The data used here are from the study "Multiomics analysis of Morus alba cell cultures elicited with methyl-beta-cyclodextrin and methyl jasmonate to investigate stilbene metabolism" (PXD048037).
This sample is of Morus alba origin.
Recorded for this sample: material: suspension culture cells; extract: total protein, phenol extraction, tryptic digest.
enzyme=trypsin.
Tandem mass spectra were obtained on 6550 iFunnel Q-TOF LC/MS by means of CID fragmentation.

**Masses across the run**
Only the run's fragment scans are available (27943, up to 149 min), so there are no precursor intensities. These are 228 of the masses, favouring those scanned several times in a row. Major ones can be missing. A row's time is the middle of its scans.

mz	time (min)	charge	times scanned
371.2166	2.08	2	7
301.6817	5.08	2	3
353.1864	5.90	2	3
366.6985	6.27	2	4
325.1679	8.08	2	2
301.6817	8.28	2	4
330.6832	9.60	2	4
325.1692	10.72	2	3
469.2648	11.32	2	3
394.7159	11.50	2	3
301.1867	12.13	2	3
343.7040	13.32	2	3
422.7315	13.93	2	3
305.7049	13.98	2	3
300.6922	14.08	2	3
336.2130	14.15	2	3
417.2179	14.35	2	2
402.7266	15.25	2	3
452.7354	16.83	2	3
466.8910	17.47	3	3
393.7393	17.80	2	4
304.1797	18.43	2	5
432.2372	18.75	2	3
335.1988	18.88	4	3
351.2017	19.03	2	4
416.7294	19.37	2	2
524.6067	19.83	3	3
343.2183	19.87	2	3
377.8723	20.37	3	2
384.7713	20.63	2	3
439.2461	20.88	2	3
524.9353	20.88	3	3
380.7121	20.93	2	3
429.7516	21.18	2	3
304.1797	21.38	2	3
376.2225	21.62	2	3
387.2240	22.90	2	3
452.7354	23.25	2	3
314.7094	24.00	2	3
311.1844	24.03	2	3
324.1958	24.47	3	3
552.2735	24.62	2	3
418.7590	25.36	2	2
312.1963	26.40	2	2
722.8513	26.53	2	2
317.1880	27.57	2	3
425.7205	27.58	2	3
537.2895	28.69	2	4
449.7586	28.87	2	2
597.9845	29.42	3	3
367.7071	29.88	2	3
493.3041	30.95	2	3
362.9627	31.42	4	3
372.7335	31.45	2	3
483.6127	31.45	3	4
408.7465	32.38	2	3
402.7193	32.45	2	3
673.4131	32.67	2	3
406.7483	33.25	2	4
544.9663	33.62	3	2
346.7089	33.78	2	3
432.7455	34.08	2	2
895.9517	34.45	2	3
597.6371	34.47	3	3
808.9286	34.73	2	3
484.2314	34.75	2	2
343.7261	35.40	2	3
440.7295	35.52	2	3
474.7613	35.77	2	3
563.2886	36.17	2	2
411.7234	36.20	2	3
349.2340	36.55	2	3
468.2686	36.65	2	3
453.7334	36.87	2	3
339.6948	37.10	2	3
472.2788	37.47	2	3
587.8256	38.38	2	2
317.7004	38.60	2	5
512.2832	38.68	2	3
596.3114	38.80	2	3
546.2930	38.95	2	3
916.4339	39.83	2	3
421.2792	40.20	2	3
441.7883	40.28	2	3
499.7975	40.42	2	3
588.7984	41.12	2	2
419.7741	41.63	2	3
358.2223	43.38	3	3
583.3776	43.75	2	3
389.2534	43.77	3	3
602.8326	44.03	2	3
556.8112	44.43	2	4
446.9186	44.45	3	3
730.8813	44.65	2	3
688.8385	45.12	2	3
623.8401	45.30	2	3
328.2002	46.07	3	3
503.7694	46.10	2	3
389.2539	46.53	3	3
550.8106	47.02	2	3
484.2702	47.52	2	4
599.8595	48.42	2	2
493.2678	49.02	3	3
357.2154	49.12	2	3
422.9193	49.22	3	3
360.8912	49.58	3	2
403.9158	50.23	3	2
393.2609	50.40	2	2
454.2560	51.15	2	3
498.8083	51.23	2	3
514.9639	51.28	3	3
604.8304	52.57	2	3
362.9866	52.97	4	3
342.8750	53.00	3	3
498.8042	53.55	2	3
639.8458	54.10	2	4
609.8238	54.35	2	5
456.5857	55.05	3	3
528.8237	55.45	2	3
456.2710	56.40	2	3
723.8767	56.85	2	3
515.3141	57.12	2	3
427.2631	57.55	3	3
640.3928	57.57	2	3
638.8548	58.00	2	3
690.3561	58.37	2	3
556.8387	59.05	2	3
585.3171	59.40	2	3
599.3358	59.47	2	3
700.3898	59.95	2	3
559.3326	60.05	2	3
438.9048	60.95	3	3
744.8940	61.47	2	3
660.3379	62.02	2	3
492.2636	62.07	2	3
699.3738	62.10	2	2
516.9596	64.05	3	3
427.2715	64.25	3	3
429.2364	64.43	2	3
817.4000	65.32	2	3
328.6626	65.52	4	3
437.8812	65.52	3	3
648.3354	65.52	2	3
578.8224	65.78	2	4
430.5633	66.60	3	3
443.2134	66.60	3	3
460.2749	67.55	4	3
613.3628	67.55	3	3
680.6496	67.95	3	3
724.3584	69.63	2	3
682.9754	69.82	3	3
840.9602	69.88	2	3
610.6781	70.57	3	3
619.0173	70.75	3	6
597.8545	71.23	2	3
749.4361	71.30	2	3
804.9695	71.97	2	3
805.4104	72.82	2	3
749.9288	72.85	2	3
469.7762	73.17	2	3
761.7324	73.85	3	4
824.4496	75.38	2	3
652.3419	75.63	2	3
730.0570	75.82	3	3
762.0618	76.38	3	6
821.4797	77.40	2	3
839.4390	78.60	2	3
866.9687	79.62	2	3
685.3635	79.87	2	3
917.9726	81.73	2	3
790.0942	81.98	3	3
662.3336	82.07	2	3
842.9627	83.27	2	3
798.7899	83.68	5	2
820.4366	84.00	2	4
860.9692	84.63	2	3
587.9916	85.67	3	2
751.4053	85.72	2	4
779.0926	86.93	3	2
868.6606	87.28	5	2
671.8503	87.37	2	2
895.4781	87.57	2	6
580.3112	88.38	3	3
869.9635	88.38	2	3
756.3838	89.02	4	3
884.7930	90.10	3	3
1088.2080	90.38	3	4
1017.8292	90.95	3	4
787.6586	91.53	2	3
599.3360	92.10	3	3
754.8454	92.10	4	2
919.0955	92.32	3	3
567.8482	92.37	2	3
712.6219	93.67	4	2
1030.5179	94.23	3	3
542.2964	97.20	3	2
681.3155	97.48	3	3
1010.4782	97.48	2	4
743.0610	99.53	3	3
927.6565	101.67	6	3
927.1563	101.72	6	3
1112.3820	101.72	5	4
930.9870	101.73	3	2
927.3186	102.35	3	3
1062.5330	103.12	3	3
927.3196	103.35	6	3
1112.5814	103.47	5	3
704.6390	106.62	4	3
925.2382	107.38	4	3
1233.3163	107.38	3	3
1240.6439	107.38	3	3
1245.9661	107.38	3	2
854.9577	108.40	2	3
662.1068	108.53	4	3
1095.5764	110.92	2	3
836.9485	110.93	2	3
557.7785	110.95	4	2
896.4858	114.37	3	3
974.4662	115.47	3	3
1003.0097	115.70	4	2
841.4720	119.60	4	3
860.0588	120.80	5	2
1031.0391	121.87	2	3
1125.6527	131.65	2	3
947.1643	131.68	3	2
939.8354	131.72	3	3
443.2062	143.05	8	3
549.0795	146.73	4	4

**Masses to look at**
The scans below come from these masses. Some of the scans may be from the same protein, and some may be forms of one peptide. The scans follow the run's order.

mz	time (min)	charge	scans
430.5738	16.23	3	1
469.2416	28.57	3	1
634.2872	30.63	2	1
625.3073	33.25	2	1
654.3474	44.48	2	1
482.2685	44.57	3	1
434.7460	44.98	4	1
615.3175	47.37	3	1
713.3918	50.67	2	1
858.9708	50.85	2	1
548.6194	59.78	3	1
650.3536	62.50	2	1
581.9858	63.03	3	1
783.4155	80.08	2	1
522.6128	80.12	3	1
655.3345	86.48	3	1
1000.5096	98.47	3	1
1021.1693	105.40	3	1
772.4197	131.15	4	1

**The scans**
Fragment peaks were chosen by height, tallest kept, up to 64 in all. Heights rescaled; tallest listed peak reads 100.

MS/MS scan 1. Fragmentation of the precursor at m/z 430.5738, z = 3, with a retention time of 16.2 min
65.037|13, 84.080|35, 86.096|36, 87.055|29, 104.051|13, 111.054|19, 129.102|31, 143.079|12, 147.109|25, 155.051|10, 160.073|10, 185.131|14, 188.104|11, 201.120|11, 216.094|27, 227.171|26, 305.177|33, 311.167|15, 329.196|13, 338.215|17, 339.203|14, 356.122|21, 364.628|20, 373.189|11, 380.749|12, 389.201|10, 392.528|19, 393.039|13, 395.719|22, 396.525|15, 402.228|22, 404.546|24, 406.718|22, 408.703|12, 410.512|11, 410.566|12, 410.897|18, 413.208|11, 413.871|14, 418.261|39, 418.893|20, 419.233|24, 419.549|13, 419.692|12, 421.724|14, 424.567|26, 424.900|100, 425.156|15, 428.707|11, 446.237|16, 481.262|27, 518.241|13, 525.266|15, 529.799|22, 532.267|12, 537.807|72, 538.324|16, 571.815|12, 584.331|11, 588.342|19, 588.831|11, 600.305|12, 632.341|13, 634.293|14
First choice: NTIK(+43.01)DEKIASK (0.55) or NTIKDEK(+43.01)IASK (0.35)
The peaks do not settle the modification site.
Peak identities for the leading candidate: 84.080 = imm. K-17 | 86.096 = imm. L/I | 87.055 = a1 | 129.102 = y1-18 | 147.109 = y1 | 188.104 = a2 | 201.120 = y4-17(2+) | 216.094 = b2 | 305.177 = y3 | 311.167 = b3-18 | 329.196 = y6-18(2+) | 395.719 = y7(2+) | 418.261 = y4 | 424.567 = p-18(3+) | 424.900 = p-17(3+) | 481.262 = y8(2+) | 537.807 = y9(2+) | 588.342 = y10(2+)

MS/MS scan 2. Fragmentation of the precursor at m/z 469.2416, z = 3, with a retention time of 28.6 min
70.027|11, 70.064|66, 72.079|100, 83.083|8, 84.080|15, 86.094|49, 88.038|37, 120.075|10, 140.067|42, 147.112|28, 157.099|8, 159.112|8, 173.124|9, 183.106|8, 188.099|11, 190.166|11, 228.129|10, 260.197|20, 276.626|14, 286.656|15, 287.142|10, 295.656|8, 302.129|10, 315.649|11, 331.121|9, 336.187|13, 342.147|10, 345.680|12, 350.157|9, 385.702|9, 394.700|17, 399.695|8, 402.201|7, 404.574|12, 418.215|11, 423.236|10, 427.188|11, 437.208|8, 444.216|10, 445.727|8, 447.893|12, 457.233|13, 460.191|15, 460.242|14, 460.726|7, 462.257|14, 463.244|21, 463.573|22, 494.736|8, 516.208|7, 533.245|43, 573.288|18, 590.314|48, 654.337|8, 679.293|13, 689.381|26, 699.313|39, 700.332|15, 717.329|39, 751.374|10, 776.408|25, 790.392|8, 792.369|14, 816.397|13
First choice: RFNDPSVQSDIK (0.99)
Peak identities: 70.064 = imm. P | 72.079 = imm. V | 84.080 = imm. K-17 | 86.094 = imm. L/I | 88.038 = imm. D | 147.112 = y1 | 260.197 = y2 | 286.656 = y5-18(2+) | 295.656 = y5(2+) | 315.649 = b5(2+) | 331.121 = int QSD | 336.187 = y6-18(2+) | 399.695 = b7-18(2+) | 418.215 = b3 | 462.257 = y4 | 463.244 = p-18(3+) | 463.573 = p-17(3+) | 533.245 = b4 | 573.288 = y5-17 | 590.314 = y5 | 689.381 = y6 | 699.313 = b6-18 | 717.329 = b6 | 776.408 = y7 | 816.397 = b7

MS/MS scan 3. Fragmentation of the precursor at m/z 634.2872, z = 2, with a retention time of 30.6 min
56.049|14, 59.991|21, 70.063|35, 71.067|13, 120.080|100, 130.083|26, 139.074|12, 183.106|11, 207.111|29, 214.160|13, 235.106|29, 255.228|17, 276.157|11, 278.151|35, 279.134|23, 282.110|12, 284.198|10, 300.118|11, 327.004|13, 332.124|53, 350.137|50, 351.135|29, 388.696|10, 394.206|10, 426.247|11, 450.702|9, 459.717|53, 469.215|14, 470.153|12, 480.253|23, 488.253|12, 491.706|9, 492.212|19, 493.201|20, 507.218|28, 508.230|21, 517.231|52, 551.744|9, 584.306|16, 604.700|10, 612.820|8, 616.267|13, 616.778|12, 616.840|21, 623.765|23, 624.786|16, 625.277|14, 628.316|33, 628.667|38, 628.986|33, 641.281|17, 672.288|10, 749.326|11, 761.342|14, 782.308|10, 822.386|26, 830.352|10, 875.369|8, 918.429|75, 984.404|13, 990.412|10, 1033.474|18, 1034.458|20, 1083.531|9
First choice: FSDPSVQNDMK (0.90)
Peak identities: 70.063 = imm. P | 120.080 = imm. F | 207.111 = a2 | 235.106 = b2 | 278.151 = y2 | 300.118 = int SDP | 332.124 = b3-18 | 459.717 = y8(2+) | 507.218 = y4 | 508.230 = y9-18(2+) | 517.231 = y9(2+) | 551.744 = y10-18(2+) | 625.277 = p-18(2+) | 641.281 = int PSVQND | 761.342 = b7 | 918.429 = y8 | 990.412 = b9

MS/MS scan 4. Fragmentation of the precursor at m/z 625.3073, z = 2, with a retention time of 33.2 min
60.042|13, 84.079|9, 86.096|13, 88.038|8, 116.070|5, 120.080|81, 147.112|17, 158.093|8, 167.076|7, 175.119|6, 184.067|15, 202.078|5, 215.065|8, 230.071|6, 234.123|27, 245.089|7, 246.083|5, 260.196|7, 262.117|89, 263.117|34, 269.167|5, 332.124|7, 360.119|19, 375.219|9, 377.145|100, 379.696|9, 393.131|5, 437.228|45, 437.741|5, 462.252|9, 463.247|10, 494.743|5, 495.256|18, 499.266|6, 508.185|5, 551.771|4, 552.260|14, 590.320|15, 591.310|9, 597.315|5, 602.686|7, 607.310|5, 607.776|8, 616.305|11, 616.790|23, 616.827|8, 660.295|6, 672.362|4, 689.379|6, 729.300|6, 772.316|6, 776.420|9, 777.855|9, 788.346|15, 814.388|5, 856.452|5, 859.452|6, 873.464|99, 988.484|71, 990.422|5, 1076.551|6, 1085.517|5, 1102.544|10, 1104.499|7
Relative to scan 2, this peptide measures about 156.10 Da lighter. Recurring here: that scan's y1, y2, y4, y5, y6 and y7. Moved by the same mass: scan 2's b3 to 262.117 (b2 here), b4 to 377.145 (b3 here), b7 to 660.295 (b6 here).
First choice: FNDPSVQSDIK (0.99)
Peak identities: 84.079 = imm. K-17 | 86.096 = imm. L/I | 88.038 = imm. D | 120.080 = imm. F | 147.112 = y1 | 234.123 = a2 | 245.089 = b2-17 | 260.196 = y2 | 262.117 = b2 | 360.119 = b3-17 | 375.219 = y3 | 377.145 = b3 | 462.252 = y4 | 494.743 = y9(2+) | 551.771 = y10(2+) | 590.320 = y5 | 616.305 = p-18(2+) | 616.790 = p-17(2+) | 660.295 = b6 | 672.362 = y6-17 | 689.379 = y6 | 776.420 = y7 | 788.346 = b7 | 856.452 = y8-17 | 873.464 = y8 | 988.484 = y9 | 990.422 = b9 | 1085.517 = y10-17 | 1102.544 = y10

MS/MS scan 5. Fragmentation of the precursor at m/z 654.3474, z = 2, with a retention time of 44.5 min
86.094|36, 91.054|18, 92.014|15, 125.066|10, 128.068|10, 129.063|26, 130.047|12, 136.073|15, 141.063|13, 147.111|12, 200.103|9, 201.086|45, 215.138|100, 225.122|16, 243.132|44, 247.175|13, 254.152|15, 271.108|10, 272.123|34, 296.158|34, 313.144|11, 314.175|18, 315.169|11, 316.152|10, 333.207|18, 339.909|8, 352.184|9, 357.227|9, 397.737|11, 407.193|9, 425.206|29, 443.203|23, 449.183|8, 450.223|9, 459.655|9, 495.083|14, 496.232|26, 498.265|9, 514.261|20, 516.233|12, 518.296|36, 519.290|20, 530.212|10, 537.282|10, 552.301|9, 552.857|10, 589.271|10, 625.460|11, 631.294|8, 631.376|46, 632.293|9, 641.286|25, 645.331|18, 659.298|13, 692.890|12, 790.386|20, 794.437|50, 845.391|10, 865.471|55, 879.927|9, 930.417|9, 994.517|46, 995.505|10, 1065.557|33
First choice: EIAEAYLGQSVK (0.99)
Peak identities: 86.094 = imm. L/I | 136.073 = imm. Y | 147.111 = y1 | 201.086 = int AE | 215.138 = a2 | 225.122 = b2-18 | 243.132 = b2 | 272.123 = int AEA | 296.158 = b3-18 | 314.175 = b3 | 333.207 = y3 | 425.206 = b4-18 | 496.232 = b5-18 | 514.261 = b5 | 518.296 = y5 | 631.376 = y6 | 645.331 = p-18(2+) | 659.298 = b6-18 | 790.386 = b7 | 794.437 = y7 | 865.471 = y8 | 994.517 = y9 | 1065.557 = y10

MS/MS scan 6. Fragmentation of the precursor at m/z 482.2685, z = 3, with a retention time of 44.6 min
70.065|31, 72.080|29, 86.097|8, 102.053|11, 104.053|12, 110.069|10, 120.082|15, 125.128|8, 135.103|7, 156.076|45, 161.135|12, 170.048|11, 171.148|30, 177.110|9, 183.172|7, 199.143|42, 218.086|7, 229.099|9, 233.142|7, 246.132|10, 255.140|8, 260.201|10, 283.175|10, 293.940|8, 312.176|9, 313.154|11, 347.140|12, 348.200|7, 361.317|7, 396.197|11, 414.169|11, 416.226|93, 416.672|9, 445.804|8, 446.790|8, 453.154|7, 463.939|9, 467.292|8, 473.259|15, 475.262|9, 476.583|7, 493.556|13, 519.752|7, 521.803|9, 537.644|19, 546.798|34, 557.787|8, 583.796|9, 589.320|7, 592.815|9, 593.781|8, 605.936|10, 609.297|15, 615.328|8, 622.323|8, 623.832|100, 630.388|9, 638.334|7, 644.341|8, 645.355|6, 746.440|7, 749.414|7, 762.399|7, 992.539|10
First choice: VVPGPGDKPMIVVH (0.98)
Peak identities: 70.065 = imm. P | 72.080 = imm. V | 86.097 = imm. L/I | 104.053 = imm. M | 110.069 = imm. H | 156.076 = y1 | 171.148 = a2 | 199.143 = b2 | 229.099 = int PM | 255.140 = y2 | 348.200 = y6(2+) | 416.226 = y12(3+) | 467.292 = y4 | 546.798 = y10(2+) | 615.328 = y12-17(2+) | 622.323 = b7 | 623.832 = y12(2+) | 645.355 = b13(2+)

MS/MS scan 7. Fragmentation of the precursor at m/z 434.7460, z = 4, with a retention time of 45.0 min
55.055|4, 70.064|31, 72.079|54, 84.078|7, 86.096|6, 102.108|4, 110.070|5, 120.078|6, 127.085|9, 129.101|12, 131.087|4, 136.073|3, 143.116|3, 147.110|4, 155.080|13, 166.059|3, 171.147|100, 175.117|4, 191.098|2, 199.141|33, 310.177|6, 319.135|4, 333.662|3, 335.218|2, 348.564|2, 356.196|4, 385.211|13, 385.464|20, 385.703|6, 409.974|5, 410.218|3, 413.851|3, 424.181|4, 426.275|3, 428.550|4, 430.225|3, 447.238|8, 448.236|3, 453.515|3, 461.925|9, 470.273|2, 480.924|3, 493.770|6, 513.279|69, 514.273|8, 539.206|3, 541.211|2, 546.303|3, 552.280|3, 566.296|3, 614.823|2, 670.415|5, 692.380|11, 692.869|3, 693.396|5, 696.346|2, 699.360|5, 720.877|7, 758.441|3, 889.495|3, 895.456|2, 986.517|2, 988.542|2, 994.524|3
Against scan 6, this peptide measures about 291.17 Da heavier. Shared peaks include that scan's b2. Moved by the same mass, divided by the ion's charge: scan 6's y1 to 447.238 (y3 here), y2 to 546.303 (y4 here), y10(2+) to 692.380 (y12(2+) here), y12(3+) to 513.279 (y14(3+) here).
First choice: VVPGPGDKPMIVVHYK (0.99)
Peak identities: 70.064 = imm. P | 72.079 = imm. V | 86.096 = imm. L/I | 110.070 = imm. H | 127.085 = int PG-28 | 129.101 = y1-18 | 147.110 = y1 | 155.080 = int PG | 171.147 = a2 | 199.141 = b2 | 310.177 = y2 | 385.211 = y14(4+) | 385.464 = y14(4+) M+1 | 409.974 = y15(4+) | 424.181 = int PGPGD | 447.238 = y3 | 461.925 = y12(3+) | 480.924 = y13(3+) | 493.770 = y8(2+) | 513.279 = y14(3+) | 546.303 = y4 | 552.280 = int PGPGDK | 692.380 = y12(2+) | 720.877 = y13(2+) | 758.441 = y6 | 889.495 = y7

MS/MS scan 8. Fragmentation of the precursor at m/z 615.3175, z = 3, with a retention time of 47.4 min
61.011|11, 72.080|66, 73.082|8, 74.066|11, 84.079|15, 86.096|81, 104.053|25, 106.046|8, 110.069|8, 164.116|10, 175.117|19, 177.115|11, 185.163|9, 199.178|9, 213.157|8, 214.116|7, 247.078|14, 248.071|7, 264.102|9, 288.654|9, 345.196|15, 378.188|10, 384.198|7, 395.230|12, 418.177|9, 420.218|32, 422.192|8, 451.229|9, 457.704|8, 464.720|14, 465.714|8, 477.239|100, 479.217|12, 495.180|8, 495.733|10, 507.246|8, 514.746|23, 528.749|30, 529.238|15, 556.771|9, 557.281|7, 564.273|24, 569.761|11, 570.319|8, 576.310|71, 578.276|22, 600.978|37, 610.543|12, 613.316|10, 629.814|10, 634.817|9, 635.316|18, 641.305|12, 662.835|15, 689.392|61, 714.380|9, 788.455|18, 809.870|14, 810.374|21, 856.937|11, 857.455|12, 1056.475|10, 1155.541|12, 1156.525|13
First choice: MDK(+43.01)STVHDVVLVGGSTR (0.85)
Peak identities: 72.080 = imm. V | 73.082 = imm. V M+1 | 86.096 = imm. L/I | 104.053 = imm. M | 110.069 = imm. H | 175.117 = y1 | 185.163 = int VL-28 | 213.157 = int VL | 214.116 = int VGG | 247.078 = b2 | 288.654 = y6(2+) | 345.196 = y7(2+) | 418.177 = b3 | 420.218 = y4 | 451.229 = int VHDV | 477.239 = y5 | 479.217 = b8(2+) | 528.749 = b9(2+) | 569.761 = b10-17(2+) | 570.319 = y11(2+) | 576.310 = y6 | 578.276 = b10(2+) | 634.817 = b11(2+) | 689.392 = y7 | 788.455 = y8 | 856.937 = y16(2+) | 1056.475 = b9 | 1155.541 = b10

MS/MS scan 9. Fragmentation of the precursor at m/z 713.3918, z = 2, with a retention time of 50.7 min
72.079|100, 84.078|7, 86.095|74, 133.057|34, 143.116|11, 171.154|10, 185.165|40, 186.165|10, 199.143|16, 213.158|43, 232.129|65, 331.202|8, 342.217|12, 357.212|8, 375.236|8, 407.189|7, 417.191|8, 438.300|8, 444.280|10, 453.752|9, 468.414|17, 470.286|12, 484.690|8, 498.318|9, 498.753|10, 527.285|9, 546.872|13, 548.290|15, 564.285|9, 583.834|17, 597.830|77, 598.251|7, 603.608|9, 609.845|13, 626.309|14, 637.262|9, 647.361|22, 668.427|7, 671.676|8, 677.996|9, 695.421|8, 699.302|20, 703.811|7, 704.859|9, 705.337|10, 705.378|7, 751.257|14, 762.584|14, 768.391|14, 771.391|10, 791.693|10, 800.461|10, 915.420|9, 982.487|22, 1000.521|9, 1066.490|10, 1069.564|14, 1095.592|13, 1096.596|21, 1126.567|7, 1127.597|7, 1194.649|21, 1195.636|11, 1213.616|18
First choice: VISGPGDKPMIVVN (0.99)
Peak identities: 72.079 = imm. V | 86.095 = imm. L/I | 133.057 = y1 | 185.165 = a2 | 199.143 = int VV | 213.158 = b2 | 232.129 = y2 | 331.202 = y3 | 357.212 = b4 | 444.280 = y4 | 548.290 = b11(2+) | 597.830 = b12(2+) | 626.309 = b7 | 647.361 = b13(2+) | 800.461 = y7 | 982.487 = b10 | 1069.564 = y10 | 1095.592 = b11 | 1126.567 = y11 | 1194.649 = b12 | 1195.636 = y12-18 | 1213.616 = y12

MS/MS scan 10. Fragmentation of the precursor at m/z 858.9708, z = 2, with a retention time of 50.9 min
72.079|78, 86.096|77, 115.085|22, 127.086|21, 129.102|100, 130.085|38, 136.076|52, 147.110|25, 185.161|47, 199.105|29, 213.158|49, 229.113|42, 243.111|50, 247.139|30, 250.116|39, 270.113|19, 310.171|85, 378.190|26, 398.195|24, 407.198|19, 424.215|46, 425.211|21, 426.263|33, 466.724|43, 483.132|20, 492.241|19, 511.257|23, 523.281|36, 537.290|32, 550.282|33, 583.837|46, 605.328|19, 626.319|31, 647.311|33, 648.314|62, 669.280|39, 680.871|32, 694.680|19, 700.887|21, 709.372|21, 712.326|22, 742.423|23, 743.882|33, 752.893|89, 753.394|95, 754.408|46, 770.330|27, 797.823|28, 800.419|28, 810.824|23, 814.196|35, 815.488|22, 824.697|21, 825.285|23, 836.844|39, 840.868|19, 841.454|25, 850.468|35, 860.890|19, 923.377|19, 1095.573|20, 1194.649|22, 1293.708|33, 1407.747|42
Relative to scan 9, this peptide measures about 291.16 Da heavier. The peaks in common include scan 9's b2, b7, b11 and b12. Moved by the same mass: that scan's y1 to 424.215 (y3 here), y2 to 523.281 (y4 here).
First choice: VISGPGDKPMIVVNYK (0.99)
Peak identities: 72.079 = imm. V | 86.096 = imm. L/I | 129.102 = y1-18 | 130.085 = y1-17 | 136.076 = imm. Y | 147.110 = y1 | 185.161 = a2 | 213.158 = b2 | 310.171 = y2 | 407.198 = y3-17 | 424.215 = y3 | 523.281 = y4 | 605.328 = y5-17 | 626.319 = b7 | 680.871 = y12(2+) | 709.372 = y13(2+) | 743.882 = y14-18(2+) | 752.893 = y14(2+) | 753.394 = y14(2+) M+1 | 754.408 = b8 | 800.419 = y15-18(2+) | 850.468 = p-17(2+) | 1095.573 = b11 | 1194.649 = b12 | 1293.708 = b13 | 1407.747 = b14

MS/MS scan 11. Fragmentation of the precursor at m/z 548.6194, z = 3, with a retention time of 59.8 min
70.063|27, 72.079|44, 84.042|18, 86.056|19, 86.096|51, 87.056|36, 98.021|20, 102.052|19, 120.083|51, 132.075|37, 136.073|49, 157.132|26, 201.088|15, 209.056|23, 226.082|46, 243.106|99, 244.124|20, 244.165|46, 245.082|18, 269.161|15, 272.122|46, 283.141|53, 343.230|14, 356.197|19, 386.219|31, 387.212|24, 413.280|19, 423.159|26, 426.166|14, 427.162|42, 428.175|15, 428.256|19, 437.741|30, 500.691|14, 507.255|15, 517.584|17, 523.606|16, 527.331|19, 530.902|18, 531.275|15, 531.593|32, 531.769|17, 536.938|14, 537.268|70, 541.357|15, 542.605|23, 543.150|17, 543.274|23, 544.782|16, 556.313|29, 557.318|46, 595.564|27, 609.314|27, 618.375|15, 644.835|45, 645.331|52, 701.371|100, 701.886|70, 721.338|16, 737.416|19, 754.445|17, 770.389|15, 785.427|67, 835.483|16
First choice: NQLAEVDELEDKLK (0.90)
Peak identities: 72.079 = imm. V | 86.096 = imm. L/I | 87.056 = a1 | 226.082 = b2-17 | 243.106 = b2 | 356.197 = b3 | 437.741 = y7(2+) | 542.605 = p-18(3+) | 544.782 = y9(2+) | 609.314 = y10(2+) | 644.835 = y11(2+) | 645.331 = y11(2+) M+1 | 701.371 = y12(2+)

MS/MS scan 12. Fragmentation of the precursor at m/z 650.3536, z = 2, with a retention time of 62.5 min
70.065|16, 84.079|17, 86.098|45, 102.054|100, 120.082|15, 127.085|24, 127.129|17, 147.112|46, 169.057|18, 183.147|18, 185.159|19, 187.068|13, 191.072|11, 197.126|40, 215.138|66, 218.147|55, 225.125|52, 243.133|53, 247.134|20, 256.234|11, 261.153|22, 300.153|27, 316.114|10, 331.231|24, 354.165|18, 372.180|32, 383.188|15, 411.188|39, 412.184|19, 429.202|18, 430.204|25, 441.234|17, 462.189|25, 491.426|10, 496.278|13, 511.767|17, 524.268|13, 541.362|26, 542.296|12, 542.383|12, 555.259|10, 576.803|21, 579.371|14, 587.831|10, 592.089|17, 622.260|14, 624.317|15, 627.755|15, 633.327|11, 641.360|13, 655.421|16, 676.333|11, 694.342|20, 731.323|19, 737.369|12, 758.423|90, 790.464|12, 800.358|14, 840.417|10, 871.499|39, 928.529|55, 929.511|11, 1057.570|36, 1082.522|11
First choice: ELEGLCNPIIAK (0.99)
Peak identities: 70.065 = imm. P | 86.098 = imm. L/I | 102.054 = a1 | 147.112 = y1 | 215.138 = a2 | 218.147 = y2 | 225.125 = b2-18 | 243.133 = b2 | 300.153 = int LEG | 331.231 = y3 | 354.165 = b3-18 | 372.180 = b3 | 411.188 = b4-18 | 429.202 = b4 | 524.268 = b5-18 | 541.362 = y5 | 641.360 = p-18(2+) | 655.421 = y6 | 758.423 = y7 | 871.499 = y8 | 928.529 = y9 | 1057.570 = y10

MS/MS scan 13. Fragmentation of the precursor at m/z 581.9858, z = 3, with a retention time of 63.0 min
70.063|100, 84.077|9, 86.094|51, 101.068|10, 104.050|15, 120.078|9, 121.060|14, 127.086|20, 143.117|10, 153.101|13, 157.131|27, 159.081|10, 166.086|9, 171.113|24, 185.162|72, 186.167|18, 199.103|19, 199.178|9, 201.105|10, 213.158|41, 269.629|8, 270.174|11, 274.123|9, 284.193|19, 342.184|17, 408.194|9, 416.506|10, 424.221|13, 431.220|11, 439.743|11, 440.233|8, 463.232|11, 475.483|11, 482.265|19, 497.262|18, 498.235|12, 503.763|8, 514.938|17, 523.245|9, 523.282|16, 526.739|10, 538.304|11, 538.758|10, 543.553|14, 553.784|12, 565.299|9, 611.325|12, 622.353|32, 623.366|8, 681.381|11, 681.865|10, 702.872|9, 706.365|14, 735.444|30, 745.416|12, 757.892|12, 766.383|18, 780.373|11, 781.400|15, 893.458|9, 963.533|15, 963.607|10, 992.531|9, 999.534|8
First choice: VIAGPGDK(+43.01)PMIVVNYK (0.85)
Peak identities: 70.063 = imm. P | 86.094 = imm. L/I | 104.050 = imm. M | 185.162 = a2 | 186.167 = a2 M+1 | 213.158 = b2 | 284.193 = b3 | 342.184 = int PMI | 424.221 = y3 | 431.220 = b9-17(2+) | 439.743 = b9(2+) | 482.265 = y8(2+) | 523.282 = y4 | 611.325 = b12(2+) | 622.353 = y5 | 735.444 = y6 | 757.892 = y14-17(2+) | 766.383 = y14(2+) | 963.533 = y8

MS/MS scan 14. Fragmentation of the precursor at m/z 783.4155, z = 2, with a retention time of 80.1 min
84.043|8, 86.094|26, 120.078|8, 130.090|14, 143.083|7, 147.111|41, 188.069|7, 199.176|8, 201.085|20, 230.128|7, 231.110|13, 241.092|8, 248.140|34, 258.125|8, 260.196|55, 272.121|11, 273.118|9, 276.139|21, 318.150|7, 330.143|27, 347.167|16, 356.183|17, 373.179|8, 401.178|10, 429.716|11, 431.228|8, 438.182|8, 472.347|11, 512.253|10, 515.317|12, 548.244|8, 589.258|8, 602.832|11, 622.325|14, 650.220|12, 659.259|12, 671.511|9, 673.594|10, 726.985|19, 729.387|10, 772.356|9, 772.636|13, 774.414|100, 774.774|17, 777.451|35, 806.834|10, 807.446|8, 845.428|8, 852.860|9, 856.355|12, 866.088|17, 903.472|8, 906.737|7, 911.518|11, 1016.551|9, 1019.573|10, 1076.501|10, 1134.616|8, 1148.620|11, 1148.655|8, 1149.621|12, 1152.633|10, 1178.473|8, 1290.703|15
First choice: QFAAEEISSMVLIK (0.99)
Peak identities: 86.094 = imm. L/I | 120.078 = imm. F | 147.111 = y1 | 201.085 = int AE | 248.140 = a2 | 258.125 = b2-18 | 260.196 = y2 | 272.121 = int AAE | 276.139 = b2 | 330.143 = b3-17 | 347.167 = b3 | 401.178 = b4-17 | 431.228 = int SMVL | 472.347 = y4 | 659.259 = b6-17 | 772.356 = b7-17 | 774.414 = p-18(2+) | 777.451 = y7 | 1019.573 = y9 | 1148.620 = y10 | 1149.621 = y10 M+1 | 1290.703 = y12

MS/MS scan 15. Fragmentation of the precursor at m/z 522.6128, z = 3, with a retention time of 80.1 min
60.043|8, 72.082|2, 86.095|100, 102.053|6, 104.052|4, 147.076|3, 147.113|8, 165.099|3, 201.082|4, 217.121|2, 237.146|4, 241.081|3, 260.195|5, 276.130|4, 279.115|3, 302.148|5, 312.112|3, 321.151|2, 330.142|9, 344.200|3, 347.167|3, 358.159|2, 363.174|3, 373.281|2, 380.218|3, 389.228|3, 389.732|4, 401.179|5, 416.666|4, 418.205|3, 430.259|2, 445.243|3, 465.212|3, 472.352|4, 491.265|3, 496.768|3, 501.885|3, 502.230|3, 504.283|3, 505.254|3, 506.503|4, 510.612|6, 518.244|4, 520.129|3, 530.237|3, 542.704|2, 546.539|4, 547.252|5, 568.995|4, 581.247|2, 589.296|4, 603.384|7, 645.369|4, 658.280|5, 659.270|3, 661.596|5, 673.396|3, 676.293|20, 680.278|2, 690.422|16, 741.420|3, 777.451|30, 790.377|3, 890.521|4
Same neutral mass as scan 14, at another charge and at about the same time. The peaks in common include scan 14's b3, y1, y2, y4 and y7.
First choice: QFAAEEISSMVLIK (0.99)
Peak identities: 60.043 = imm. S | 72.082 = imm. V | 86.095 = imm. L/I | 102.053 = imm. E | 104.052 = imm. M | 147.113 = y1 | 260.195 = y2 | 276.130 = b2 | 330.142 = b3-17 | 344.200 = int MVL | 347.167 = b3 | 373.281 = y3 | 380.218 = y7-18(2+) | 389.228 = y7(2+) | 401.179 = b4-17 | 418.205 = b4 | 472.352 = y4 | 547.252 = b5 | 603.384 = y5 | 658.280 = b6-18 | 659.270 = b6-17 | 673.396 = y6-17 | 676.293 = b6 | 690.422 = y6 | 777.451 = y7 | 890.521 = y8

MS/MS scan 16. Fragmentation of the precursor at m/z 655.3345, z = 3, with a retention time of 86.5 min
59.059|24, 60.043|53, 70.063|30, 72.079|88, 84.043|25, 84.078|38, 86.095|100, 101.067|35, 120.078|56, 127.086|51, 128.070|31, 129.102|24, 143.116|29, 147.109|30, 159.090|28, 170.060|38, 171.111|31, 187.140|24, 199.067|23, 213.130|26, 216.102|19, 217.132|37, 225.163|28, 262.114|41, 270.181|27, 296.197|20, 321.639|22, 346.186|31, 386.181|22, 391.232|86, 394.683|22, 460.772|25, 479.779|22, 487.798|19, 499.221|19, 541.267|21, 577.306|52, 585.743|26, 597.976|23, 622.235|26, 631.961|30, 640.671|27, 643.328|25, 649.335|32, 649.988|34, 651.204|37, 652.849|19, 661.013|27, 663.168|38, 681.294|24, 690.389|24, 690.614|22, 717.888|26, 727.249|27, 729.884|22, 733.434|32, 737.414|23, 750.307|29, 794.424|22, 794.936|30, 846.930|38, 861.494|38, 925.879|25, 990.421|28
Against scan 4, this peptide measures about 714.38 Da heavier. The peaks in common include scan 4's b2, b9 and y1.
First choice: FNDPSVQSDIK(+43.01)LWPFK (0.90)
Peak identities: 60.043 = imm. S | 70.063 = imm. P | 72.079 = imm. V | 84.043 = imm. Q-17 | 86.095 = imm. L/I | 120.078 = imm. F | 129.102 = y1-18 | 147.109 = y1 | 159.090 = imm. W | 262.114 = b2 | 391.232 = y3 | 487.798 = y7(2+) | 577.306 = y4 | 649.335 = p-18(3+) | 652.849 = y10(2+) | 690.389 = y5 | 794.424 = y13(2+) | 861.494 = y6 | 990.421 = b9

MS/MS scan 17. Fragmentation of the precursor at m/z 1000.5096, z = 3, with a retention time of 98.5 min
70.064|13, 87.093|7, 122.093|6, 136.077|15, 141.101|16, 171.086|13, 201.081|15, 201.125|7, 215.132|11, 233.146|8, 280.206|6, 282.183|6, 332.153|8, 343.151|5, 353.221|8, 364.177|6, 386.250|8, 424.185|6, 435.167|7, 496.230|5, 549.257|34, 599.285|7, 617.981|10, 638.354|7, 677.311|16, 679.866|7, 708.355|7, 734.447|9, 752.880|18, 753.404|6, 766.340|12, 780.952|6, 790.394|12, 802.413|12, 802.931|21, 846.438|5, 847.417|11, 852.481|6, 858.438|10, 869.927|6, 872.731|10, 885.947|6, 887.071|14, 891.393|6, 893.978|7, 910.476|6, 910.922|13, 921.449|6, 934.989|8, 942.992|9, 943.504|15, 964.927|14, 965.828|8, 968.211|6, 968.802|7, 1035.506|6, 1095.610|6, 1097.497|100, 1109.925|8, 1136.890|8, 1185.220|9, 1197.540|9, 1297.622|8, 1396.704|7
First choice: EIAEAYLGSTIK(+43.01)NAVVTVPAYFNDSQR (0.40)
Peak identities: 70.064 = imm. P | 136.077 = imm. Y | 549.257 = y9(2+) | 677.311 = b6 | 708.355 = b13-18(2+) | 752.880 = b14(2+) | 766.340 = y6 | 790.394 = b7 | 802.413 = b15(2+) | 847.417 = b8 | 893.978 = b17-17(2+) | 942.992 = b18-18(2+) | 943.504 = b18-17(2+) | 1035.506 = b10 | 1097.497 = y9 | 1297.622 = y11 | 1396.704 = y12

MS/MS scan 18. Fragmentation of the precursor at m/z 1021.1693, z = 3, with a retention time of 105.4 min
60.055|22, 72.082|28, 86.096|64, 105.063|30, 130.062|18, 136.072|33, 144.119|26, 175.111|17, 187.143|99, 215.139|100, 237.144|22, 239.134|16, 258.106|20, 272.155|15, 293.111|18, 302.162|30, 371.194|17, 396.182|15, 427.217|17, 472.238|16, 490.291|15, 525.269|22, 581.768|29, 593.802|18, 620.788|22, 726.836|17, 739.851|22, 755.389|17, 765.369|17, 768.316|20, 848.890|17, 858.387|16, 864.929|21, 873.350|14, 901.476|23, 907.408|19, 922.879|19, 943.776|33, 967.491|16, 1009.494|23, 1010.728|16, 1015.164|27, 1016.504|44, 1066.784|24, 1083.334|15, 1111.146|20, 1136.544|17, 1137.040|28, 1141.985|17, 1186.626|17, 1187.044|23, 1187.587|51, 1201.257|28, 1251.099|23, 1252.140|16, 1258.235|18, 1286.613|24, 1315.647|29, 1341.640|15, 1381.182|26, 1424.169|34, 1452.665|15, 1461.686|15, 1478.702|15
First choice: TLSSTAQTTIEIDSLYEGIDFYTTITR plus a sodium ion in place of a proton (+21.982 Da), site not determined (0.40)
Peak identities: 86.096 = imm. L/I | 136.072 = imm. Y | 187.143 = a2 | 215.139 = b2 | 293.111 = int YE | 371.194 = b4-18 | 472.238 = b5-18 | 490.291 = y4 | 593.802 = y10(2+) | 739.851 = y12(2+) | 901.476 = y7 | 1015.164 = p-18(3+) | 1016.504 = y8 | 1136.544 = y19(2+) | 1137.040 = y19(2+) M+1 | 1186.626 = y10 | 1187.044 = y20(2+) | 1251.099 = y21(2+) | 1286.613 = y22(2+) | 1315.647 = y11 | 1424.169 = y25(2+) | 1452.665 = b14-18 | 1461.686 = y12-17 | 1478.702 = y12

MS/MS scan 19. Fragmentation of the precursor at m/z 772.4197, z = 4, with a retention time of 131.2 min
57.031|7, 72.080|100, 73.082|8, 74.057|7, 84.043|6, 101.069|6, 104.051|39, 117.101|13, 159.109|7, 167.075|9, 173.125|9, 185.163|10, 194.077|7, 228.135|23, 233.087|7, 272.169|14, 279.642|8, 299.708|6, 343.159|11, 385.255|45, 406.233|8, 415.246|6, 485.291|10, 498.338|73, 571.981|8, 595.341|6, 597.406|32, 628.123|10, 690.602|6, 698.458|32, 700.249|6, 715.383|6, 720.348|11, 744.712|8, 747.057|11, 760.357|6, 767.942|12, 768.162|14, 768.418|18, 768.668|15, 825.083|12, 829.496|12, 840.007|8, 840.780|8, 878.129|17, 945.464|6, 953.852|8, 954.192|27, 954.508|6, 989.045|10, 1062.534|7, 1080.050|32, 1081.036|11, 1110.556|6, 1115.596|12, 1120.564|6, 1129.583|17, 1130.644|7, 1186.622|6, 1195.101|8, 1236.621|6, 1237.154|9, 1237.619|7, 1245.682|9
First choice: VQDLLLLDVTPLSQGLETAGGVM(+15.99)TVLIPR plus a sodium ion in place of a proton (+21.982 Da), site not determined (0.30) or VQDLLLLDVTP(+15.99)LSQGLETAGGVMTVLIPR plus a sodium ion in place of a proton (+21.982 Da), site not determined (0.10)
The peaks do not settle the modification site.
Peak identities for the leading candidate: 72.080 = imm. V | 73.082 = imm. V M+1 | 84.043 = imm. Q-17 | 101.069 = imm. Q | 104.051 = imm. M | 228.135 = b2 | 272.169 = y2 | 343.159 = b3 | 385.255 = y3 | 498.338 = y4 | 597.406 = y5 | 698.458 = y6 | 768.162 = p-17(4+) | 768.418 = p-17(4+) M+1 | 768.668 = p-17(4+) M+2 | 989.045 = y19(2+)

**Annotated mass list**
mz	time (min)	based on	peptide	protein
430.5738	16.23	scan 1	NTIK(+43.01)DEKIASK (site uncertain)	a variant or close relative of Heat shock 70 kDa protein 4 (W9R8D4)
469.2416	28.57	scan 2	RFNDPSVQSDIK	Heat shock 70 kDa protein 4 (W9R8D4)
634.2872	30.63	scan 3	FSDPSVQNDMK	a variant or close relative of Heat shock 70 kDa protein 4 (W9R8D4)
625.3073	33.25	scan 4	FNDPSVQSDIK	Heat shock 70 kDa protein 4 (W9R8D4)
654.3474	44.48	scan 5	EIAEAYLGQSVK	a variant or close relative of Heat shock 70 kDa protein 4 (W9R8D4)
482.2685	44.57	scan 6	VVPGPGDKPMIVVH	a variant or close relative of Heat shock 70 kDa protein 4 (W9R8D4)
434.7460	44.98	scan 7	VVPGPGDKPMIVVHYK	a variant or close relative of Heat shock 70 kDa protein 4 (W9R8D4)
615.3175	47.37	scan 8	MDK(+43.01)STVHDVVLVGGSTR	a variant or close relative of Heat shock 70 kDa protein 4 (W9R8D4)
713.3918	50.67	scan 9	VISGPGDKPMIVVN	Heat shock 70 kDa protein 4 (W9R8D4)
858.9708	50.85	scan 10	VISGPGDKPMIVVNYK	Heat shock 70 kDa protein 4 (W9R8D4)
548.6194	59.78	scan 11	NQLAEVDELEDKLK	a variant or close relative of Heat shock 70 kDa protein 4 (W9R8D4)
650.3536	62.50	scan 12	ELEGLCNPIIAK	a variant or close relative of Heat shock 70 kDa protein 4 (W9R8D4)
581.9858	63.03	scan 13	VIAGPGDK(+43.01)PMIVVNYK	a variant or close relative of Heat shock 70 kDa protein 4 (W9R8D4)
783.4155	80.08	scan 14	QFAAEEISSMVLIK	Heat shock 70 kDa protein 4 (W9R8D4)
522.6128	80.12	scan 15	QFAAEEISSMVLIK	Heat shock 70 kDa protein 4 (W9R8D4)
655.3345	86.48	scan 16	FNDPSVQSDIK(+43.01)LWPFK	Heat shock 70 kDa protein 4 (W9R8D4)
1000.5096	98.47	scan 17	EIAEAYLGSTIK(+43.01)NAVVTVPAYFNDSQR (only a guess)	Heat shock 70 kDa protein 4 (W9R8D4), if the peptide is right
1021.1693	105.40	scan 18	TLSSTAQTTIEIDSLYEGIDFYTTITR with a sodium ion in place of a proton (+21.982 Da); the site is not settled (only a guess)	a variant or close relative of Heat shock 70 kDa protein 4 (W9R8D4), if the peptide is right
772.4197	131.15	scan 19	VQDLLLLDVTPLSQGLETAGGVM(+15.99)TVLIPR plus a sodium ion in place of a proton (+21.982 Da), site not determined (only a guess)	a variant or close relative of Heat shock 70 kDa protein 4 (W9R8D4), if the peptide is right

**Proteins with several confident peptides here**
- Scans 1, 2, 3, 4, 5, 6, 7, 8, 9, 10, 11, 12, 13, 14, 15 and 16: 15 peptides of Heat shock 70 kDa protein 4 (L484_026318, W9R8D4, Morus notabilis) or of its close relatives. Scans 17, 18 and 19 may belong here too.